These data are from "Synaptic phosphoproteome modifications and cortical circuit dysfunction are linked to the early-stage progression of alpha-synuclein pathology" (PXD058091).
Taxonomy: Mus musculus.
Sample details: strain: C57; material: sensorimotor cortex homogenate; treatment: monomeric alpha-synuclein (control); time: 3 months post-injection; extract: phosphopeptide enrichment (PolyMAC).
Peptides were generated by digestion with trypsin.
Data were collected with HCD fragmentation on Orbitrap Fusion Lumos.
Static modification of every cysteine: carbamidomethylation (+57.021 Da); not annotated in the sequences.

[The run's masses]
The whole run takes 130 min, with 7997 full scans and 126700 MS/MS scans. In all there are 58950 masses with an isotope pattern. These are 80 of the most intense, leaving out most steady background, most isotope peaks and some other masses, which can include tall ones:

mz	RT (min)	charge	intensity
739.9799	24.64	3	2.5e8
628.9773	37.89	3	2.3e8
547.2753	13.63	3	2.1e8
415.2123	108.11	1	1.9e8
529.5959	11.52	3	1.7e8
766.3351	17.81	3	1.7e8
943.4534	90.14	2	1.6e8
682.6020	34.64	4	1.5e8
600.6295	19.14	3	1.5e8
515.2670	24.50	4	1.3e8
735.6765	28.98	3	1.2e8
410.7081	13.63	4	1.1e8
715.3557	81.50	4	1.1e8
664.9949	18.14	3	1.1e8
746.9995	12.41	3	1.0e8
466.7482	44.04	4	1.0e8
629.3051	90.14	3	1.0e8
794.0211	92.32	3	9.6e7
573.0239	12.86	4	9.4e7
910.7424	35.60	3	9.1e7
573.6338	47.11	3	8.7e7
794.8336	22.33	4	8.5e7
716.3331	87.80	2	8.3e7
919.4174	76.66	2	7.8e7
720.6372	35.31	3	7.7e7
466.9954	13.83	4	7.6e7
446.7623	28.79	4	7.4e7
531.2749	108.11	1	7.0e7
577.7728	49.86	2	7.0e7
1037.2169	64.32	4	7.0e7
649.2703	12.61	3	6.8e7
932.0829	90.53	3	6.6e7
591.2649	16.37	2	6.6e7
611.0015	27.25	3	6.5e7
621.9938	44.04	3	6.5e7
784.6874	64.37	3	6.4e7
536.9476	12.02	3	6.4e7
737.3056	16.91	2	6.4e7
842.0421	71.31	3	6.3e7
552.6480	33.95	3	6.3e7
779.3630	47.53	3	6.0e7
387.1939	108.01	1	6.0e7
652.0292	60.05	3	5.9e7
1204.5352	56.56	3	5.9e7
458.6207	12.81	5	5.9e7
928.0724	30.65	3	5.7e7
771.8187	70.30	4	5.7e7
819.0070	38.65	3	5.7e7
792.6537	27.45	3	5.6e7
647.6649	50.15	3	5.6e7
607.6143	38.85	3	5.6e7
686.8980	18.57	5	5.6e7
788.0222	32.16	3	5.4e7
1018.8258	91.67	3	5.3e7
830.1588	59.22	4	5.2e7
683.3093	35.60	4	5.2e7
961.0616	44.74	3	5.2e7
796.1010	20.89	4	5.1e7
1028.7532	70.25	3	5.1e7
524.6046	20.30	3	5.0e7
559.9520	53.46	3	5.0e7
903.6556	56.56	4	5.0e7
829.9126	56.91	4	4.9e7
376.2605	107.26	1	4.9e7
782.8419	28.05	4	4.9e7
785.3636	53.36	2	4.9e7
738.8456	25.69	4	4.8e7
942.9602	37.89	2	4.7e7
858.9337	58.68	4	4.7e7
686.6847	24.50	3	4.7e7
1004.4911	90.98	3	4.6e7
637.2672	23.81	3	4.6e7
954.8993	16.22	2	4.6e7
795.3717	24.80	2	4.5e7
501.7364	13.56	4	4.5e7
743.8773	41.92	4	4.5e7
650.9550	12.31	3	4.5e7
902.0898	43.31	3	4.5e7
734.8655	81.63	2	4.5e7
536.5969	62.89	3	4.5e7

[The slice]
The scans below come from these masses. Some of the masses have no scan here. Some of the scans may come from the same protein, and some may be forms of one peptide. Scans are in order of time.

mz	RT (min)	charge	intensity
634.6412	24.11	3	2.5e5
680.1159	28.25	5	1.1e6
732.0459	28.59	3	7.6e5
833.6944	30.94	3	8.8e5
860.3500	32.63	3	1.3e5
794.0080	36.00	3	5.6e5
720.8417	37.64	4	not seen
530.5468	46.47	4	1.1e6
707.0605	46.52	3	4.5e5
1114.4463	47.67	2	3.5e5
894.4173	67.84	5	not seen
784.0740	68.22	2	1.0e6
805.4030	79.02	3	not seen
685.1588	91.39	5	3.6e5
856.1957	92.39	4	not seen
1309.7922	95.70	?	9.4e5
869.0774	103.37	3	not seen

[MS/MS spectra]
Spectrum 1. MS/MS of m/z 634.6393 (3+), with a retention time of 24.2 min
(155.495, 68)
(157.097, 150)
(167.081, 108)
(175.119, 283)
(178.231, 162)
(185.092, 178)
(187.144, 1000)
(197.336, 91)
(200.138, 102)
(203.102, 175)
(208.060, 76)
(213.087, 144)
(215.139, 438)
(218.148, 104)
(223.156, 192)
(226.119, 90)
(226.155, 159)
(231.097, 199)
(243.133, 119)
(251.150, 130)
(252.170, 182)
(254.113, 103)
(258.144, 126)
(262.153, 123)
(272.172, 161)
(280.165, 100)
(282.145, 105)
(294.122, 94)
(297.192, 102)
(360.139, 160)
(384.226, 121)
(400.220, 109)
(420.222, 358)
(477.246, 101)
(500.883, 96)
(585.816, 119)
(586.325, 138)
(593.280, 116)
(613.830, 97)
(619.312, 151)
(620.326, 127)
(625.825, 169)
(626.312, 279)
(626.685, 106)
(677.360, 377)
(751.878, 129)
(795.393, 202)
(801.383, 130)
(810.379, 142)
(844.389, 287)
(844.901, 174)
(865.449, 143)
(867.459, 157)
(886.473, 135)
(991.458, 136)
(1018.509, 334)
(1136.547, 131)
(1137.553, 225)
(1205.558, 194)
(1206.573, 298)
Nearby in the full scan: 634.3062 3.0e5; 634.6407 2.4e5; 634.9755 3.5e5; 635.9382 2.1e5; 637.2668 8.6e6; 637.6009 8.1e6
Peak identities:
- 175.12: y1
- 262.15: y2
- 420.22: y4
- 620.33: y6
- 677.36: y7
- 865.45: y9
- 1136.55: y12
- 215.14: b2
- 1205.56: y13-H2O
- 1206.57: y13-NH3
- 751.88: y16-NH3++
- 844.39: b8-H2O
- 187.14: a2
- 258.14: GSI internal
- 297.19: PAK internal
- 384.23: PAKS internal
- 400.22: KSPS internal
- 1137.55: y12 isotope
Suggested sequence: TLS(ph)PAKSPSSSTGSIASSR via the M+1 peak
Confidence: 0.40
Other contenders: TLSPAKS(ph)PSSSTGSIASSR via the M+1 peak [0.40]
Same sequence; the site is what is uncertain.
Source protein: Disintegrin and metalloproteinase domain-containing protein 22 (Adam22, Q9R1V6), if the peptide is right

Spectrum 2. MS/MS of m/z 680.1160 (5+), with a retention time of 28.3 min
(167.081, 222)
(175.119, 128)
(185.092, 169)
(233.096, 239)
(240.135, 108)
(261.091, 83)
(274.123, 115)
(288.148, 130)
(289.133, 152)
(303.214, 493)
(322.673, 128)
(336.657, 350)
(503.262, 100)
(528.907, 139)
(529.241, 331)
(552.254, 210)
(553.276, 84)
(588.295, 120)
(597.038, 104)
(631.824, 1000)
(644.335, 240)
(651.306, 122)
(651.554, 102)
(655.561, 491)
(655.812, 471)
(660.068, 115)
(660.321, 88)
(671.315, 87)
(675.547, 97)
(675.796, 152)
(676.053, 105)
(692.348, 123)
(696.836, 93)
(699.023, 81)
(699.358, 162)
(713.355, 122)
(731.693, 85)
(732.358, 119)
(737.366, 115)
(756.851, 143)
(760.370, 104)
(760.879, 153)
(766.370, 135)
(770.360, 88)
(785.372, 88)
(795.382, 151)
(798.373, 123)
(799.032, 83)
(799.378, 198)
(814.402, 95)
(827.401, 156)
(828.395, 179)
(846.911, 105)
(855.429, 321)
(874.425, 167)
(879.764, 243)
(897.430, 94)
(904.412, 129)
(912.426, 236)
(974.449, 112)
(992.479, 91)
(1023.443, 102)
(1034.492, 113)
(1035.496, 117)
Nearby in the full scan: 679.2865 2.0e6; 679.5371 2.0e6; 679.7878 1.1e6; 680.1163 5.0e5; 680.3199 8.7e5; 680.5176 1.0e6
Peak identities:
- 175.12: y1
- 303.21: y2
- 644.34: y5
- 322.67: y5++
- 904.41: y15++
- 799.03: y21+++
- 912.43: y25+++
- 261.09: b2
- 795.38: b15++
- 713.36: y6-H3PO4
- 827.40: y7-H3PO4
- 855.43: y15-H3PO4++
- 798.37: b7-H2O
- 897.43: b8-H2O
- 992.48: b19-NH3++
- 233.10: a2
Suggested sequence: EMLCKPGVSSDGAEKPSVKEENVNS(ph)PEDKR
Confidence: 0.90
Source protein: Transcriptional regulator ATRX (Atrx, Q61687)

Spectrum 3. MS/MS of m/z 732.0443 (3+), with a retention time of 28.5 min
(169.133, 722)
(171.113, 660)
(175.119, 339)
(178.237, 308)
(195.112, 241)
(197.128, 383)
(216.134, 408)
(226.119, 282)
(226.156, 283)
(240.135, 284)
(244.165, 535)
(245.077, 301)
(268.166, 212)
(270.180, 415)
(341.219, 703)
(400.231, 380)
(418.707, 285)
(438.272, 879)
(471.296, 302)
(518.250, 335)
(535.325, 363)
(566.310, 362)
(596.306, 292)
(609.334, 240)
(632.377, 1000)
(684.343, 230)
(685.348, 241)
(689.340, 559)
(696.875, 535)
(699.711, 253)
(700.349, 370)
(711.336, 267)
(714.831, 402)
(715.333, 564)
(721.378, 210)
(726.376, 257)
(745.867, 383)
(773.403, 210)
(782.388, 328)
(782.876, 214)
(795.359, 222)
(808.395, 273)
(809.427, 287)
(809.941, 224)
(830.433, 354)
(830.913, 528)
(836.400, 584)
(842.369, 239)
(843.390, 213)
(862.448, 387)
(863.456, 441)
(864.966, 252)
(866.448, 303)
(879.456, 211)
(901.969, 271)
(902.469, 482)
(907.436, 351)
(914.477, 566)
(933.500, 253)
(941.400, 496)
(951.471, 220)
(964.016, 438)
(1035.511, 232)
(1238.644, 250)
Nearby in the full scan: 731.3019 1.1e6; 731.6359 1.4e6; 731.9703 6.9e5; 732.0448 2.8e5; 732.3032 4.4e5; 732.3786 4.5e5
Peak identities:
- 244.17: y2
- 341.22: y3
- 438.27: y4
- 535.33: y5
- 268.17: y5++
- 632.38: y6
- 933.50: y9
- 171.11: b2
- 270.18: b3
- 226.16: y2-H2O
- 726.38: PKEENK internal
Suggested sequence: AVVVS(ph)PKEENKATEPPPPPK
Confidence: 0.85
Source protein: Cyclin-K (Ccnk, O88874)

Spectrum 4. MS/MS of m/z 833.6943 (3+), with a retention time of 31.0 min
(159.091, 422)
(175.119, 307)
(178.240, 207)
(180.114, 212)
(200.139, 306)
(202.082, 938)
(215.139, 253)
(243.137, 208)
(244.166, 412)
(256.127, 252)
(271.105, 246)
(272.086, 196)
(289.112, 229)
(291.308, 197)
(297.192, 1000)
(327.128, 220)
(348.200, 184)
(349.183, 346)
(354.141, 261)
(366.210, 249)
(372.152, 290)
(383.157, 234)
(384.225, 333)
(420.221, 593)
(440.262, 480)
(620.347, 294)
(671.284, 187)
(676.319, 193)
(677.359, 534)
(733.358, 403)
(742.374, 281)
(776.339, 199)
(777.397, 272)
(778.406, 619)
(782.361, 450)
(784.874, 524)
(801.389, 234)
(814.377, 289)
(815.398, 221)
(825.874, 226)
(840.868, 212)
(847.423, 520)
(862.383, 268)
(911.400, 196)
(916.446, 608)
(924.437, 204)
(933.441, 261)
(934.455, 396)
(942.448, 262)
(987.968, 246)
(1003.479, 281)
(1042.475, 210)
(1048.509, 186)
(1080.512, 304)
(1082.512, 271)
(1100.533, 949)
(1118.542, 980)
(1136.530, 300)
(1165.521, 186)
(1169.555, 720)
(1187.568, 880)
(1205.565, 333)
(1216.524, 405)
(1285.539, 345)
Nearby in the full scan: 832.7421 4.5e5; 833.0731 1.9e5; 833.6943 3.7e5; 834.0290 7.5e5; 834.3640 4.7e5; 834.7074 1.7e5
Peak identities:
- 175.12: y1
- 349.18: y3
- 420.22: y4
- 677.36: y7
- 778.41: y8
- 1216.52: y12
- 202.08: b2
- 289.11: b3
- 847.42: y9-H3PO4
- 934.46: y10-H3PO4
- 1118.54: y12-H3PO4
- 1285.54: y13-H2O
- 271.11: b3-H2O
- 272.09: b3-NH3
- 372.15: b4-H2O
- 297.19: PAK internal
- 384.23: PAKS internal
Suggested sequence: SNSTETLS(ph)PAKSPSSS(ph)TGSIASSR
Confidence: 0.45
Other contenders: SNSTETLSPAKS(ph)PSSS(ph)TGSIASSR [0.25]; SNSTET(ph)LSPAKSPSSS(ph)TGSIASSR [0.10]
Same sequence; the site is what is uncertain.
Source protein: Disintegrin and metalloproteinase domain-containing protein 22 (Adam22, Q9R1V6)

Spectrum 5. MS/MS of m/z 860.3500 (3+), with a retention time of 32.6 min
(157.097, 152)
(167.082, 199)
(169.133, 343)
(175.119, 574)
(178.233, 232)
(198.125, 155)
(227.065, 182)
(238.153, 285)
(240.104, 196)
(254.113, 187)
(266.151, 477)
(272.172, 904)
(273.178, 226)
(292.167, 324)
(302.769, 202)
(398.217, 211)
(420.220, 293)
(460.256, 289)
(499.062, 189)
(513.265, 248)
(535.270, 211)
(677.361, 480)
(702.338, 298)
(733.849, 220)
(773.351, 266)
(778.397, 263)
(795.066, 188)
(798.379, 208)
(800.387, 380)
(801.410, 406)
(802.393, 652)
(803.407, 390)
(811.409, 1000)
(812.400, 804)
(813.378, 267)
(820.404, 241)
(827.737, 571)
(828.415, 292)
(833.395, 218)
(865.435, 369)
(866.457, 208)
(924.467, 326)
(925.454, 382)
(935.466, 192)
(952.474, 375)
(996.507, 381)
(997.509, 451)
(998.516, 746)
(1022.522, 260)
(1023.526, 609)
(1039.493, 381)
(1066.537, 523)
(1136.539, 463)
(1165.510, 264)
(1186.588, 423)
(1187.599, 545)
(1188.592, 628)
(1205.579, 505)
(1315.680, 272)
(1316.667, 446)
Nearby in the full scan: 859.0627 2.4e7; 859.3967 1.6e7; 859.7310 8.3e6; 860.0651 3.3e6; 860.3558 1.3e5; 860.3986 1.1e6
Peak identities:
- 175.12: y1
- 420.22: y4
- 677.36: y7
- 778.40: y8
- 865.44: y9
- 952.47: y10
- 1039.49: y11
- 1136.54: y12
- 800.39: y16++
- 1205.58: y13-H3PO4
Suggested sequence: S(ph)NSTETLS(ph)PAKS(ph)PSSSTGSIASSR
Confidence: 0.45
Other contenders: SNS(ph)TETLS(ph)PAKS(ph)PSSSTGSIASSR [0.10]; S(ph)NSTET(ph)LSPAKS(ph)PSSSTGSIASSR [0.10]; S(ph)NS(ph)TETLSPAKS(ph)PSSSTGSIASSR [0.05]
Same sequence; the site is what is uncertain.
Source protein: Disintegrin and metalloproteinase domain-containing protein 22 (Adam22, Q9R1V6), if the peptide is right

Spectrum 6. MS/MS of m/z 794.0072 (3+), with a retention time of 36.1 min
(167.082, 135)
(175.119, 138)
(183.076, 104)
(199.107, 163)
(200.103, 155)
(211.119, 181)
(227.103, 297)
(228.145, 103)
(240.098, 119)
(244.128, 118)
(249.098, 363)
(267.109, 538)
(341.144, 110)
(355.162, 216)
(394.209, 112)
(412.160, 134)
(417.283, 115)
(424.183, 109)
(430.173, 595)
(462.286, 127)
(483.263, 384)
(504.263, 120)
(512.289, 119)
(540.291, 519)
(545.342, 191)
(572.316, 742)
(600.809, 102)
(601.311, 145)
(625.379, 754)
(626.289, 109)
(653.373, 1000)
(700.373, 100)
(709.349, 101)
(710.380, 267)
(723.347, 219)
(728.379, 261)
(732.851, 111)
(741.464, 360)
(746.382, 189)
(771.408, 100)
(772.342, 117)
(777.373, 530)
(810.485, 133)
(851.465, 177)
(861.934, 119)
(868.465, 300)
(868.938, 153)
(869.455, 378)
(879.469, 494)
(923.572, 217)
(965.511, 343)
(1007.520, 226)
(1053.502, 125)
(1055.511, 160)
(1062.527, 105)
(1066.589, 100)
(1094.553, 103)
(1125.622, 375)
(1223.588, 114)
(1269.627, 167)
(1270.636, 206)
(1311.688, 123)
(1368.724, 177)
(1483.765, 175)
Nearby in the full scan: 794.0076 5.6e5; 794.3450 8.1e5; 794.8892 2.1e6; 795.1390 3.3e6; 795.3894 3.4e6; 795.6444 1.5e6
Peak identities:
- 175.12: y1
- 572.32: y6
- 700.37: y7
- 771.41: y8
- 868.47: y9
- 965.51: y10
- 483.26: y10++
- 267.11: b2
- 430.17: b3
- 626.29: b5
- 249.10: b2-H2O
- 412.16: b3-H2O
- 244.13: GVS internal
- 394.21: PPAQ internal
Suggested sequence: EHYPVSS(ph)PSS(ph)PSPPAQPGGVSR
Confidence: 0.20
Other contenders: EHYPVS(ph)SPSS(ph)PSPPAQPGGVSR [0.10]; EHYPVS(ph)S(ph)PSSPSPPAQPGGVSR [0.10]; EHYPVSS(ph)PSSPS(ph)PPAQPGGVSR [0.10]
Same sequence; the site is what is uncertain.
Source protein: Ankyrin repeat domain-containing protein 17 (Ankrd17, Q99NH0), if the peptide is right

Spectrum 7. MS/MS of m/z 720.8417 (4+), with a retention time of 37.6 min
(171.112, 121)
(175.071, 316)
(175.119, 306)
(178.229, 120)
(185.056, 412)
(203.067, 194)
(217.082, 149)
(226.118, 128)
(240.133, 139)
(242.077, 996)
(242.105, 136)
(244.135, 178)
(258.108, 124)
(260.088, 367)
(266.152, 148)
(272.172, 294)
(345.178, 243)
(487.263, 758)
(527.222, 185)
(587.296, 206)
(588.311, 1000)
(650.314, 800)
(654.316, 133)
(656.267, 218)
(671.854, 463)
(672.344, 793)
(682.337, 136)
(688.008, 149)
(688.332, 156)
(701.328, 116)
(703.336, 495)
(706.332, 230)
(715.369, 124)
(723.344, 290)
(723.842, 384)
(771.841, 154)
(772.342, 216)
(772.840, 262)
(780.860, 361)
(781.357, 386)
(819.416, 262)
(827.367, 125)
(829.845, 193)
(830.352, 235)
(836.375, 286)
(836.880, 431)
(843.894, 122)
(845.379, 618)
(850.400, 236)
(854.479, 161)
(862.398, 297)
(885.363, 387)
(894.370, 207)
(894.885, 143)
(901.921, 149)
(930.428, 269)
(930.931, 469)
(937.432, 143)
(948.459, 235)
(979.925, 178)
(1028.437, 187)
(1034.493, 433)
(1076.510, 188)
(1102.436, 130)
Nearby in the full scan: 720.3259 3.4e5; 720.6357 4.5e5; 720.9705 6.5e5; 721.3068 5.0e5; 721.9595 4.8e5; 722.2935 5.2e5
Peak identities: none
Suggested sequence: unknown

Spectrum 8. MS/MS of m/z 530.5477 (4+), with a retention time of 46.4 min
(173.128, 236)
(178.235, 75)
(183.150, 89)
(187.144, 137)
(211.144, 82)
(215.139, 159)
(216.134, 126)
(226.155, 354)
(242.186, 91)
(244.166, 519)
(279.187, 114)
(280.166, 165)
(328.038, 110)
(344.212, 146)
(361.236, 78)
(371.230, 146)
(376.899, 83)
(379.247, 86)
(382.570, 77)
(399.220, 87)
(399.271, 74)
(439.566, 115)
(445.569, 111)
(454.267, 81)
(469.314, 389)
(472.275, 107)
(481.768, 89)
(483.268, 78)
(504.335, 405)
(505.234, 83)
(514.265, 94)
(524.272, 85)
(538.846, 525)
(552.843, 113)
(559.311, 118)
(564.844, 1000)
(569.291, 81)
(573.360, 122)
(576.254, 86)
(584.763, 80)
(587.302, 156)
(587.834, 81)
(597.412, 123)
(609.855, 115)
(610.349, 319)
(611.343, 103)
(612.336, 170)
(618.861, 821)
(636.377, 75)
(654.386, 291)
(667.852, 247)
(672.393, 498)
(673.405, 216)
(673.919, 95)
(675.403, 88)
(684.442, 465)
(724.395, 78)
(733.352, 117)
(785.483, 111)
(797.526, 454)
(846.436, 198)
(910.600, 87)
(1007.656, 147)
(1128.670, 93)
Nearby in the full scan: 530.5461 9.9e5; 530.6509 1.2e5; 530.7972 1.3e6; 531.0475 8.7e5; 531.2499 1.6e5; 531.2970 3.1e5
Peak identities:
- 244.17: y2
- 469.31: y4
- 597.41: y5
- 684.44: y6
- 797.53: y7
- 399.27: y7++
- 910.60: y8
- 1007.66: y9
- 504.34: y9++
- 587.83: y10++
- 667.85: y11++
- 445.57: y11+++
- 724.40: y12++
- 483.27: y12+++
- 242.19: b2
- 371.23: b3
- 672.39: b6
- 785.48: b7
- 226.16: y2-H2O
- 538.85: y10-H3PO4++
- 618.86: y11-H3PO4++
- 675.40: y12-H3PO4++
- 654.39: b6-H2O
- 183.15: PI-CO internal
- 187.14: LT-CO internal
- 211.14: PI internal
- 215.14: LT internal
- 216.13: SK internal
- 328.04: CS(ph) internal
- 472.28: KELT internal
Suggested sequence: IKELTSICS(ph)PIISKPKPK
Confidence: 0.98
Source protein: Heat shock 70 kDa protein 4 (Hspa4, Q61316)

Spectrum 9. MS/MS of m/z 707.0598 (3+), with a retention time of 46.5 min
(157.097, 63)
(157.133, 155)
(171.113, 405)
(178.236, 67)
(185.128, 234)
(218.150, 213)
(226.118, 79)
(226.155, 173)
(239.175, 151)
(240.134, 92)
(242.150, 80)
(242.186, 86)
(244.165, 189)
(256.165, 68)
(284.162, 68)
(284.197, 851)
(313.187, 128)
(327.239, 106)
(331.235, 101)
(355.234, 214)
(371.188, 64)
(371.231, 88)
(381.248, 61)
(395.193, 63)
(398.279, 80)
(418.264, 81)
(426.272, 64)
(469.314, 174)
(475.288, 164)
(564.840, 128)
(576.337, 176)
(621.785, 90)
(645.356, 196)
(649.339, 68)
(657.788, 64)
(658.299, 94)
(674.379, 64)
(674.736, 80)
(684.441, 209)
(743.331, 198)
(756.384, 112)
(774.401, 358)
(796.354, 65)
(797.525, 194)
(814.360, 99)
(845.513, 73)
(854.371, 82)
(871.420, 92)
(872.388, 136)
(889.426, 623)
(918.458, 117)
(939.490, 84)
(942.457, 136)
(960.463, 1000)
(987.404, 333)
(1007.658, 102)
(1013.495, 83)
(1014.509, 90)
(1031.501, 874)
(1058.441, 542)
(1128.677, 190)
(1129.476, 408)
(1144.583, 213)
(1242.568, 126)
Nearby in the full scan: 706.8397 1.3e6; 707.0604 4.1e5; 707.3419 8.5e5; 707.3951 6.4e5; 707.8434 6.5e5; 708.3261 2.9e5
The same neutral mass as scan 8, in a different charge state and at about the same time. Recurring here: scan 8's b2, b3, y2, y4, y6, y7 and y9.
Peak identities:
- 244.17: y2
- 469.31: y4
- 684.44: y6
- 797.53: y7
- 1007.66: y9
- 939.49: y16++
- 242.19: b2
- 371.23: b3
- 226.16: y2-H2O
- 355.23: y3-NH3
Suggested sequence: IKELTSICS(ph)PIISKPKPK
Confidence: 0.80
Source protein: Heat shock 70 kDa protein 4 (Hspa4, Q61316), if the peptide is right

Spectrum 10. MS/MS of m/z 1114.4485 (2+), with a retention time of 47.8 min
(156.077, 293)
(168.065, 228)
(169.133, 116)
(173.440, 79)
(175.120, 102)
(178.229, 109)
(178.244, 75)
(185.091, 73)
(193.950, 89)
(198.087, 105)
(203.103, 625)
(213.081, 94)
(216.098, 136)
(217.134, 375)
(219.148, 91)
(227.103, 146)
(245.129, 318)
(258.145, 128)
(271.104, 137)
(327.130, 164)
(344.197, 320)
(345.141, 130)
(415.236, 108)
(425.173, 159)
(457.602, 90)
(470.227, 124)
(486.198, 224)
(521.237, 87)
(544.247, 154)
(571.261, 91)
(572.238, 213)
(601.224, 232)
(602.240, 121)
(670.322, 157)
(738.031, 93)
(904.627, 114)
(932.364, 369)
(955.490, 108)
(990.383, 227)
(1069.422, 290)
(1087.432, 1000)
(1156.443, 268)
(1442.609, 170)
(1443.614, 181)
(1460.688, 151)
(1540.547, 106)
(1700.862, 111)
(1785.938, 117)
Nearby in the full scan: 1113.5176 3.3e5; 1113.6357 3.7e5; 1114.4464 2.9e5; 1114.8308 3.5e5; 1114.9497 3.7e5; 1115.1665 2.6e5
Peak identities:
- 156.08: y1
- 271.10: y2
- 486.20: y5
- 601.22: y6
- 990.38: y9
- 1087.43: y10
- 1540.55: y14
- 216.10: b2
- 345.14: b3
- 1069.42: y10-H2O
- 1156.44: y11-H3PO4
- 198.09: b2-H2O
- 327.13: b3-H2O
- 425.17: b4-NH3
- 572.24: b5-NH3
- 670.32: b6-H2O
- 217.13: PF-CO internal
- 227.10: EP internal
- 245.13: PF internal
- 258.15: VAS internal
- 344.20: PFV internal
- 415.24: PFVA internal
Suggested sequence: QSEPFVASQS(ph)PPYEDGSADH
Confidence: 0.95
Source protein: Potassium channel subfamily K member 1 (Kcnk1, O08581)

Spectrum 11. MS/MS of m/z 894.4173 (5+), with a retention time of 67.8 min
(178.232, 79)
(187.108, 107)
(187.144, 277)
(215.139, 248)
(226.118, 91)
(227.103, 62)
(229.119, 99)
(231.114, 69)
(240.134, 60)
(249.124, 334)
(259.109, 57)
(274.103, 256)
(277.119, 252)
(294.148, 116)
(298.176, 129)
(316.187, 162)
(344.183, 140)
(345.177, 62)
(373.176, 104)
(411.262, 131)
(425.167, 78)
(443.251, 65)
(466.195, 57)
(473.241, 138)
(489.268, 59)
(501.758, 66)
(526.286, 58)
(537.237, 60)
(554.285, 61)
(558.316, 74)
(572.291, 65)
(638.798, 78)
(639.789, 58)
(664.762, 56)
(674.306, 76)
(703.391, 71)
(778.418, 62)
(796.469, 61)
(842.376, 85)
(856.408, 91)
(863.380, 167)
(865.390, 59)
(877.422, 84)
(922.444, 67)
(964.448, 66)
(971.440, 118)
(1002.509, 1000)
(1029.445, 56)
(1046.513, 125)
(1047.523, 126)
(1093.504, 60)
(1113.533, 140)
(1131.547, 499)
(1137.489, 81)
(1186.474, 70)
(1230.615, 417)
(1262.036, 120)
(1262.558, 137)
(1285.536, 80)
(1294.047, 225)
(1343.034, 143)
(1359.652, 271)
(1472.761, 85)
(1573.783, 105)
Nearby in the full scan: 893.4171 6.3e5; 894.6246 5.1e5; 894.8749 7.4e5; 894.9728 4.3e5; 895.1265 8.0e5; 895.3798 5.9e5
Peak identities:
- 489.27: y4
- 703.39: y6
- 1002.51: y9
- 501.76: y9++
- 1131.55: y10
- 1230.62: y11
- 1359.65: y12
- 1472.76: y13
- 1573.78: y14
- 674.31: b17+++
- 1113.53: y10-H2O
- 298.18: TIT-H2O internal
- 316.19: TIT internal
- 344.18: TLE internal
- 443.25: TLEV internal
Suggested sequence: QHPEAFS(ph)PDANMQIFVKT(ph)LT(ph)GKTITLEVEPSDTIENVK
Confidence: 0.10
Other contenders: QHPEAFS(ph)PDANMQIFVKT(ph)LTGKT(ph)ITLEVEPSDTIENVK [0.10]; QHPEAFS(ph)PDANMQIFVKTLT(ph)GKT(ph)ITLEVEPSDTIENVK [0.10]
Same sequence; the site is what is uncertain.
Source protein: KxDL motif-containing protein 1 (Kxd1, E9Q4P0), if the peptide is right

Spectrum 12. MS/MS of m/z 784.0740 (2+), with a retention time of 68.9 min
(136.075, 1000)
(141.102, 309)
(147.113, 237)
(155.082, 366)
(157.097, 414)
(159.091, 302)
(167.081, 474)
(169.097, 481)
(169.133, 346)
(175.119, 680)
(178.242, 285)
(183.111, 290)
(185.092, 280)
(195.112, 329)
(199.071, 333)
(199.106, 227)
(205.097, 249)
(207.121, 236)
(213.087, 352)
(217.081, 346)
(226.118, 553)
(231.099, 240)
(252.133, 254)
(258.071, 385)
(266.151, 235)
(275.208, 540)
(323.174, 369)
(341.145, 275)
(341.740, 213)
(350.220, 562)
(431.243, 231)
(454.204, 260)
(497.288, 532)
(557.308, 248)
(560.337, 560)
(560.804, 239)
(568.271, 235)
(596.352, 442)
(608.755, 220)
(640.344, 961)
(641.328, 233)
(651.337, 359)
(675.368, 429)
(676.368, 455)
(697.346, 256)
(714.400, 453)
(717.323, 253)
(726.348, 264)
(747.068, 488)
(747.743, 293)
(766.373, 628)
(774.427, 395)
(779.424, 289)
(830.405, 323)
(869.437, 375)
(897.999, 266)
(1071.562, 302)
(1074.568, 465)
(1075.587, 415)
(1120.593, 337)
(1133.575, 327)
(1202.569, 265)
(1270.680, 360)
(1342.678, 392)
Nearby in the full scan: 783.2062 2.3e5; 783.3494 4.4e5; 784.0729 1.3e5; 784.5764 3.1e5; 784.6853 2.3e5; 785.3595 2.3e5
Peak identities: none
Suggested sequence: unidentified

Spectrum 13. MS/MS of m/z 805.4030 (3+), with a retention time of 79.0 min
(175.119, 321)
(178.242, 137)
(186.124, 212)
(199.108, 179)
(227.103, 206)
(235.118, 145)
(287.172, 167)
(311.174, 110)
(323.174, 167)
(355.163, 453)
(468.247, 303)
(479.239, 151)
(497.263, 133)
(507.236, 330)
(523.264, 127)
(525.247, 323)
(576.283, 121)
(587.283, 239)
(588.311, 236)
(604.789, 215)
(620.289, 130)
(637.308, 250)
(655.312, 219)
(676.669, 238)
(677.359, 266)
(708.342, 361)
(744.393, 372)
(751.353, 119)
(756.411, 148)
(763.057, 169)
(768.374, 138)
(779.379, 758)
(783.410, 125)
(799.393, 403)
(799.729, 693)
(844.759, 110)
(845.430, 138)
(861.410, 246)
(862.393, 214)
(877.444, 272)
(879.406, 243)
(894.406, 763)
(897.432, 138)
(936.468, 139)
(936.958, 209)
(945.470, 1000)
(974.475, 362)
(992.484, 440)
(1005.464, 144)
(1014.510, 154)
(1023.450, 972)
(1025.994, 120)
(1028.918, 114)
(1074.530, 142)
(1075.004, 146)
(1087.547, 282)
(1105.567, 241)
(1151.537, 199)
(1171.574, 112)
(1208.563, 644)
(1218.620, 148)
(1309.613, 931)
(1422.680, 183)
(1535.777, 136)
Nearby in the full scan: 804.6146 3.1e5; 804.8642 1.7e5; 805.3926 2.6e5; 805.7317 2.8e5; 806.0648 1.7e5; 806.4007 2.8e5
Peak identities: none
Suggested sequence: unidentified

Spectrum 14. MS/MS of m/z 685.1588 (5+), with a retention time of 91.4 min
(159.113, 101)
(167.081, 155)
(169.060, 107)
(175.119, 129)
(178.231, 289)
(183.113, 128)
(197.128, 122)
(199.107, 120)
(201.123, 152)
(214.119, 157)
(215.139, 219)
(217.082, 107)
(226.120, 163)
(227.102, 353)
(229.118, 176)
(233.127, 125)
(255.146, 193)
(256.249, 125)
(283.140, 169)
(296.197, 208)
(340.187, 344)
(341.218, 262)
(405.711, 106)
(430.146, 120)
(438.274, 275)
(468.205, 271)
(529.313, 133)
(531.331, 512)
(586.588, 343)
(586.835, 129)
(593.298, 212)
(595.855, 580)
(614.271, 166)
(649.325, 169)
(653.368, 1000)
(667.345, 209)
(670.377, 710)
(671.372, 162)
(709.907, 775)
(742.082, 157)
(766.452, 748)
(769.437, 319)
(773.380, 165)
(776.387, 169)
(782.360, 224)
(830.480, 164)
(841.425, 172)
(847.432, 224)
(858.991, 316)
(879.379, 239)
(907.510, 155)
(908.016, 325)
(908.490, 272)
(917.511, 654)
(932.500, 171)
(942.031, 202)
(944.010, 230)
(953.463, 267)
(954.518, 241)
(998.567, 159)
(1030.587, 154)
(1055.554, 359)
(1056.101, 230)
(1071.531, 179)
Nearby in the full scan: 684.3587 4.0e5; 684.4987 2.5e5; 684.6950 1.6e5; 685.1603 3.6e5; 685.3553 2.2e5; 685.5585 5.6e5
Peak identities:
- 175.12: y1
- 531.33: y9++
- 595.86: y10++
- 653.37: y11++
- 709.91: y12++
- 766.45: y13++
- 830.48: y14++
- 858.99: y15++
- 907.51: y16++
- 670.38: b6
- 769.44: b7
- 954.52: b9
- 255.15: y2-NH3
- 942.03: y17-H3PO4++
- 998.57: y18-H3PO4++
- 283.14: PGQ internal
- 340.19: EPI internal
- 908.02: y16++ isotope
Suggested sequence: KIGELEVGQMENIS(ph)PGQIIDEPIRPVNIPR
Confidence: 0.90
Source protein: Unconventional myosin-Va (Myo5a, Q99104)

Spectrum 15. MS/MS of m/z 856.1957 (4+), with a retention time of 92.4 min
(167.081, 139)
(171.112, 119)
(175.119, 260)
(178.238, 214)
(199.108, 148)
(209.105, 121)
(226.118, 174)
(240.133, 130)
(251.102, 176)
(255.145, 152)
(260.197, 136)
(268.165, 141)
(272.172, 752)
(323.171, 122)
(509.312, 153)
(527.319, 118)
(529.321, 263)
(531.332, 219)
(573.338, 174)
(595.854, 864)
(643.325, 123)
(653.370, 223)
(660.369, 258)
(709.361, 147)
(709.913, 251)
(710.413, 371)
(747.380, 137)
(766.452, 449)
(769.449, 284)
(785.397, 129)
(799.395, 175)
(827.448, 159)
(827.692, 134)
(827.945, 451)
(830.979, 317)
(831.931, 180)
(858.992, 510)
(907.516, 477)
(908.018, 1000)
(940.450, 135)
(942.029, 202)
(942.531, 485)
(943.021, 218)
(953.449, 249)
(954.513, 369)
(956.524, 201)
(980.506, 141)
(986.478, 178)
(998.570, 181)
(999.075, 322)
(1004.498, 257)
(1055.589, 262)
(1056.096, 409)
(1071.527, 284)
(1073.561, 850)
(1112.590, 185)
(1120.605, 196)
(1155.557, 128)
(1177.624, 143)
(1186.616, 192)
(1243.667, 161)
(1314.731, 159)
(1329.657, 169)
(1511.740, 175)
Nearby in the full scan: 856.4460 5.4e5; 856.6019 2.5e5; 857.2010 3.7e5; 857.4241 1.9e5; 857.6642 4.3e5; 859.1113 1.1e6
The same neutral mass as scan 14, in a different charge state. Recurring here: that scan's y1, y9++, y10++, y11++, y12++, y13++, y15++ and y16++.
Peak identities:
- 175.12: y1
- 272.17: y2
- 531.33: y9++
- 595.85: y10++
- 653.37: y11++
- 709.91: y12++
- 766.45: y13++
- 858.99: y15++
- 907.52: y16++
- 769.45: b7
- 255.15: y2-NH3
- 942.03: y17-H3PO4++
- 998.57: y18-H3PO4++
- 1055.59: y19-H3PO4++
- 509.31: PGQII internal
- 710.41: y12++ isotope
- 908.02: y16++ isotope
- 999.08: y18-H3PO4++ isotope
- 1056.10: y19-H3PO4++ isotope
Suggested sequence: KIGELEVGQMENIS(ph)PGQIIDEPIRPVNIPR
Confidence: 0.90
Source protein: Unconventional myosin-Va (Myo5a, Q99104)

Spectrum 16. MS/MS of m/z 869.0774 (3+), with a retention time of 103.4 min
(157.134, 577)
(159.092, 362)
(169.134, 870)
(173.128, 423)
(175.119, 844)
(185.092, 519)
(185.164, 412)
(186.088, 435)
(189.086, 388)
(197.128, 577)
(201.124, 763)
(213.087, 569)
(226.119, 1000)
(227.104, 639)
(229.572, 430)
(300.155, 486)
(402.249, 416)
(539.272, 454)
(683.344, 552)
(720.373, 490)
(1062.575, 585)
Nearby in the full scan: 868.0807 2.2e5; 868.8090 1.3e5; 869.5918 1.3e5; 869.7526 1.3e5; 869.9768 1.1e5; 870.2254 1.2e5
Peak identities: none
Suggested sequence: no reliable match

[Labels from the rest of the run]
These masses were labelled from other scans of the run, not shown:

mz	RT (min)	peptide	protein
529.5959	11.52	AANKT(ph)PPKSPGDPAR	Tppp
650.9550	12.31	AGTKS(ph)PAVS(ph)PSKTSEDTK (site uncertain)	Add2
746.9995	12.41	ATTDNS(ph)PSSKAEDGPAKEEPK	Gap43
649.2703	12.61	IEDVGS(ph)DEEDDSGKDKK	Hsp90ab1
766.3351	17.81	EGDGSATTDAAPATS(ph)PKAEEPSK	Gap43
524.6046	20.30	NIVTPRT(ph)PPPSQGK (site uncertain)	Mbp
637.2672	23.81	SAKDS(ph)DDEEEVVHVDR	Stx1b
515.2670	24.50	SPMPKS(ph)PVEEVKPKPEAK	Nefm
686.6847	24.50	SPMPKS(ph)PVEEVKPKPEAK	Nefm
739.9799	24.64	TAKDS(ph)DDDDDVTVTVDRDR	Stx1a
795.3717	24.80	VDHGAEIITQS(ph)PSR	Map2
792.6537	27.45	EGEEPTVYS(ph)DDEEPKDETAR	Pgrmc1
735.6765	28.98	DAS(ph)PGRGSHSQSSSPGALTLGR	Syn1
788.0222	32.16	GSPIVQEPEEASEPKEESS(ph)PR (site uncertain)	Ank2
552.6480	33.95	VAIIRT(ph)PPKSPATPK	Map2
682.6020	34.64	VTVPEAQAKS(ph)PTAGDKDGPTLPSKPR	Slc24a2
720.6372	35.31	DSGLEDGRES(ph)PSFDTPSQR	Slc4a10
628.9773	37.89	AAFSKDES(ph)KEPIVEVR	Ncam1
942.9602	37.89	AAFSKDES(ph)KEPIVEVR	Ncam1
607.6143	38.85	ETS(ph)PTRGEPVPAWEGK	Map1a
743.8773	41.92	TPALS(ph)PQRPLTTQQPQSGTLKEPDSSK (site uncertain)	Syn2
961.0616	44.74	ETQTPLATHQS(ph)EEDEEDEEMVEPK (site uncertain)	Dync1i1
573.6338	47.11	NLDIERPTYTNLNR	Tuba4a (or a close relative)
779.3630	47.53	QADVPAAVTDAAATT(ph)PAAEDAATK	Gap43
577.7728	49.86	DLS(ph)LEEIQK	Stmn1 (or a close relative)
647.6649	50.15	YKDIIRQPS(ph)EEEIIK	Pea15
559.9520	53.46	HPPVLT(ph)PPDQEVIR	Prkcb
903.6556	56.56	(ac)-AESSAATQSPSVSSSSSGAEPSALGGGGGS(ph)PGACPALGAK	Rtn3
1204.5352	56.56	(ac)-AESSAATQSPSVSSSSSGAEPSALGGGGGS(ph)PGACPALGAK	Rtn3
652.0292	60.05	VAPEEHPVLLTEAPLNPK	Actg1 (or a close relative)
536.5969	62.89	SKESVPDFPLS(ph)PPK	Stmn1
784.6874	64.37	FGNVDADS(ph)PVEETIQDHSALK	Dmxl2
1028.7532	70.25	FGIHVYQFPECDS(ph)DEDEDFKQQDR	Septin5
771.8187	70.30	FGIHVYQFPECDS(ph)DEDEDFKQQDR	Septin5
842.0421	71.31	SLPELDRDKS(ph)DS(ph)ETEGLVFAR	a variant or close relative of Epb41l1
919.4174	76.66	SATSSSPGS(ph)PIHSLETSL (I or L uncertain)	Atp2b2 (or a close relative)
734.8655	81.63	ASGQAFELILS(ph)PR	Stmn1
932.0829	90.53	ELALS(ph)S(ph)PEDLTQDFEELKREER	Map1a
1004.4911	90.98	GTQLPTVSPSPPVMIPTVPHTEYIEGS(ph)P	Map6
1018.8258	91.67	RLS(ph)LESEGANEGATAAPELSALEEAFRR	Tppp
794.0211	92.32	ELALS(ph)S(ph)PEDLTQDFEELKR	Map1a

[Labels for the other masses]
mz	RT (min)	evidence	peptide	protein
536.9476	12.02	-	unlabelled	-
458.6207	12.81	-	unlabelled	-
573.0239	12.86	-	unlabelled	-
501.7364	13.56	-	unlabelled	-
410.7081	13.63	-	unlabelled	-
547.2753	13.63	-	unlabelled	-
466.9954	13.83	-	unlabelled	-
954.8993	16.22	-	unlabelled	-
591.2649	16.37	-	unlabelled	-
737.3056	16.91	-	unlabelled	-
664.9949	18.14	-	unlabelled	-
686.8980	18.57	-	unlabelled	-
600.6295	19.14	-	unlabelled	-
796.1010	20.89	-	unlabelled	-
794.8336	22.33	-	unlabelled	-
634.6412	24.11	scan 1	TLS(ph)PAKSPSSSTGSIASSR via the M+1 peak (only a guess)	Adam22, if the peptide is right
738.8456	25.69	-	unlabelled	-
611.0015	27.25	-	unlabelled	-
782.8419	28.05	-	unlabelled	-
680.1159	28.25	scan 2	EMLCKPGVSSDGAEKPSVKEENVNS(ph)PEDKR	Atrx
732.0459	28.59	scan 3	AVVVS(ph)PKEENKATEPPPPPK	Ccnk
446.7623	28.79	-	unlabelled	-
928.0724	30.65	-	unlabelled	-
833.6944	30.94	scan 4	SNSTETLS(ph)PAKSPSSS(ph)TGSIASSR (site uncertain)	Adam22
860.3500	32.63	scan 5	S(ph)NSTETLS(ph)PAKS(ph)PSSSTGSIASSR (only a guess)	Adam22, if the peptide is right
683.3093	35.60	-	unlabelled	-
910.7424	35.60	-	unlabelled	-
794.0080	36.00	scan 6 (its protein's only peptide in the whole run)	EHYPVSS(ph)PSS(ph)PSPPAQPGGVSR (only a guess)	Ankrd17, if the peptide is right (rests on one peptide)
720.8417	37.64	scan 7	unlabelled	-
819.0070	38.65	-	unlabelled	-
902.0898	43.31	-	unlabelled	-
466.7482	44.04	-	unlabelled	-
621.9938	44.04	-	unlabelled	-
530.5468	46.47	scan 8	IKELTSICS(ph)PIISKPKPK	Hspa4
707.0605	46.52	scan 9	IKELTSICS(ph)PIISKPKPK (uncertain)	Hspa4, if the peptide is right
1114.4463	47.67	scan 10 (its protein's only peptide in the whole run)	QSEPFVASQS(ph)PPYEDGSADH	Kcnk1 (rests on one peptide)
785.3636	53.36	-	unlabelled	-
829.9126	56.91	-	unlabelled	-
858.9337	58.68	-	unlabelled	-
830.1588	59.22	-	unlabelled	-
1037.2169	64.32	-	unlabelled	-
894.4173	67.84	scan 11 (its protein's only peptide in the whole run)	QHPEAFS(ph)PDANMQIFVKT(ph)LT(ph)GKTITLEVEPSDTIENVK (only a guess)	Kxd1, if the peptide is right (rests on one peptide)
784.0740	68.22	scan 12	unlabelled	-
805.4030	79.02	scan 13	unlabelled	-
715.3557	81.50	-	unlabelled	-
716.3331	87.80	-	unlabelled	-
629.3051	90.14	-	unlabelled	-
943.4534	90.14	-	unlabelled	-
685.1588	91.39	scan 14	KIGELEVGQMENIS(ph)PGQIIDEPIRPVNIPR	Myo5a
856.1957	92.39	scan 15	KIGELEVGQMENIS(ph)PGQIIDEPIRPVNIPR	Myo5a
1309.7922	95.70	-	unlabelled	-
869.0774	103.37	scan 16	unlabelled	-
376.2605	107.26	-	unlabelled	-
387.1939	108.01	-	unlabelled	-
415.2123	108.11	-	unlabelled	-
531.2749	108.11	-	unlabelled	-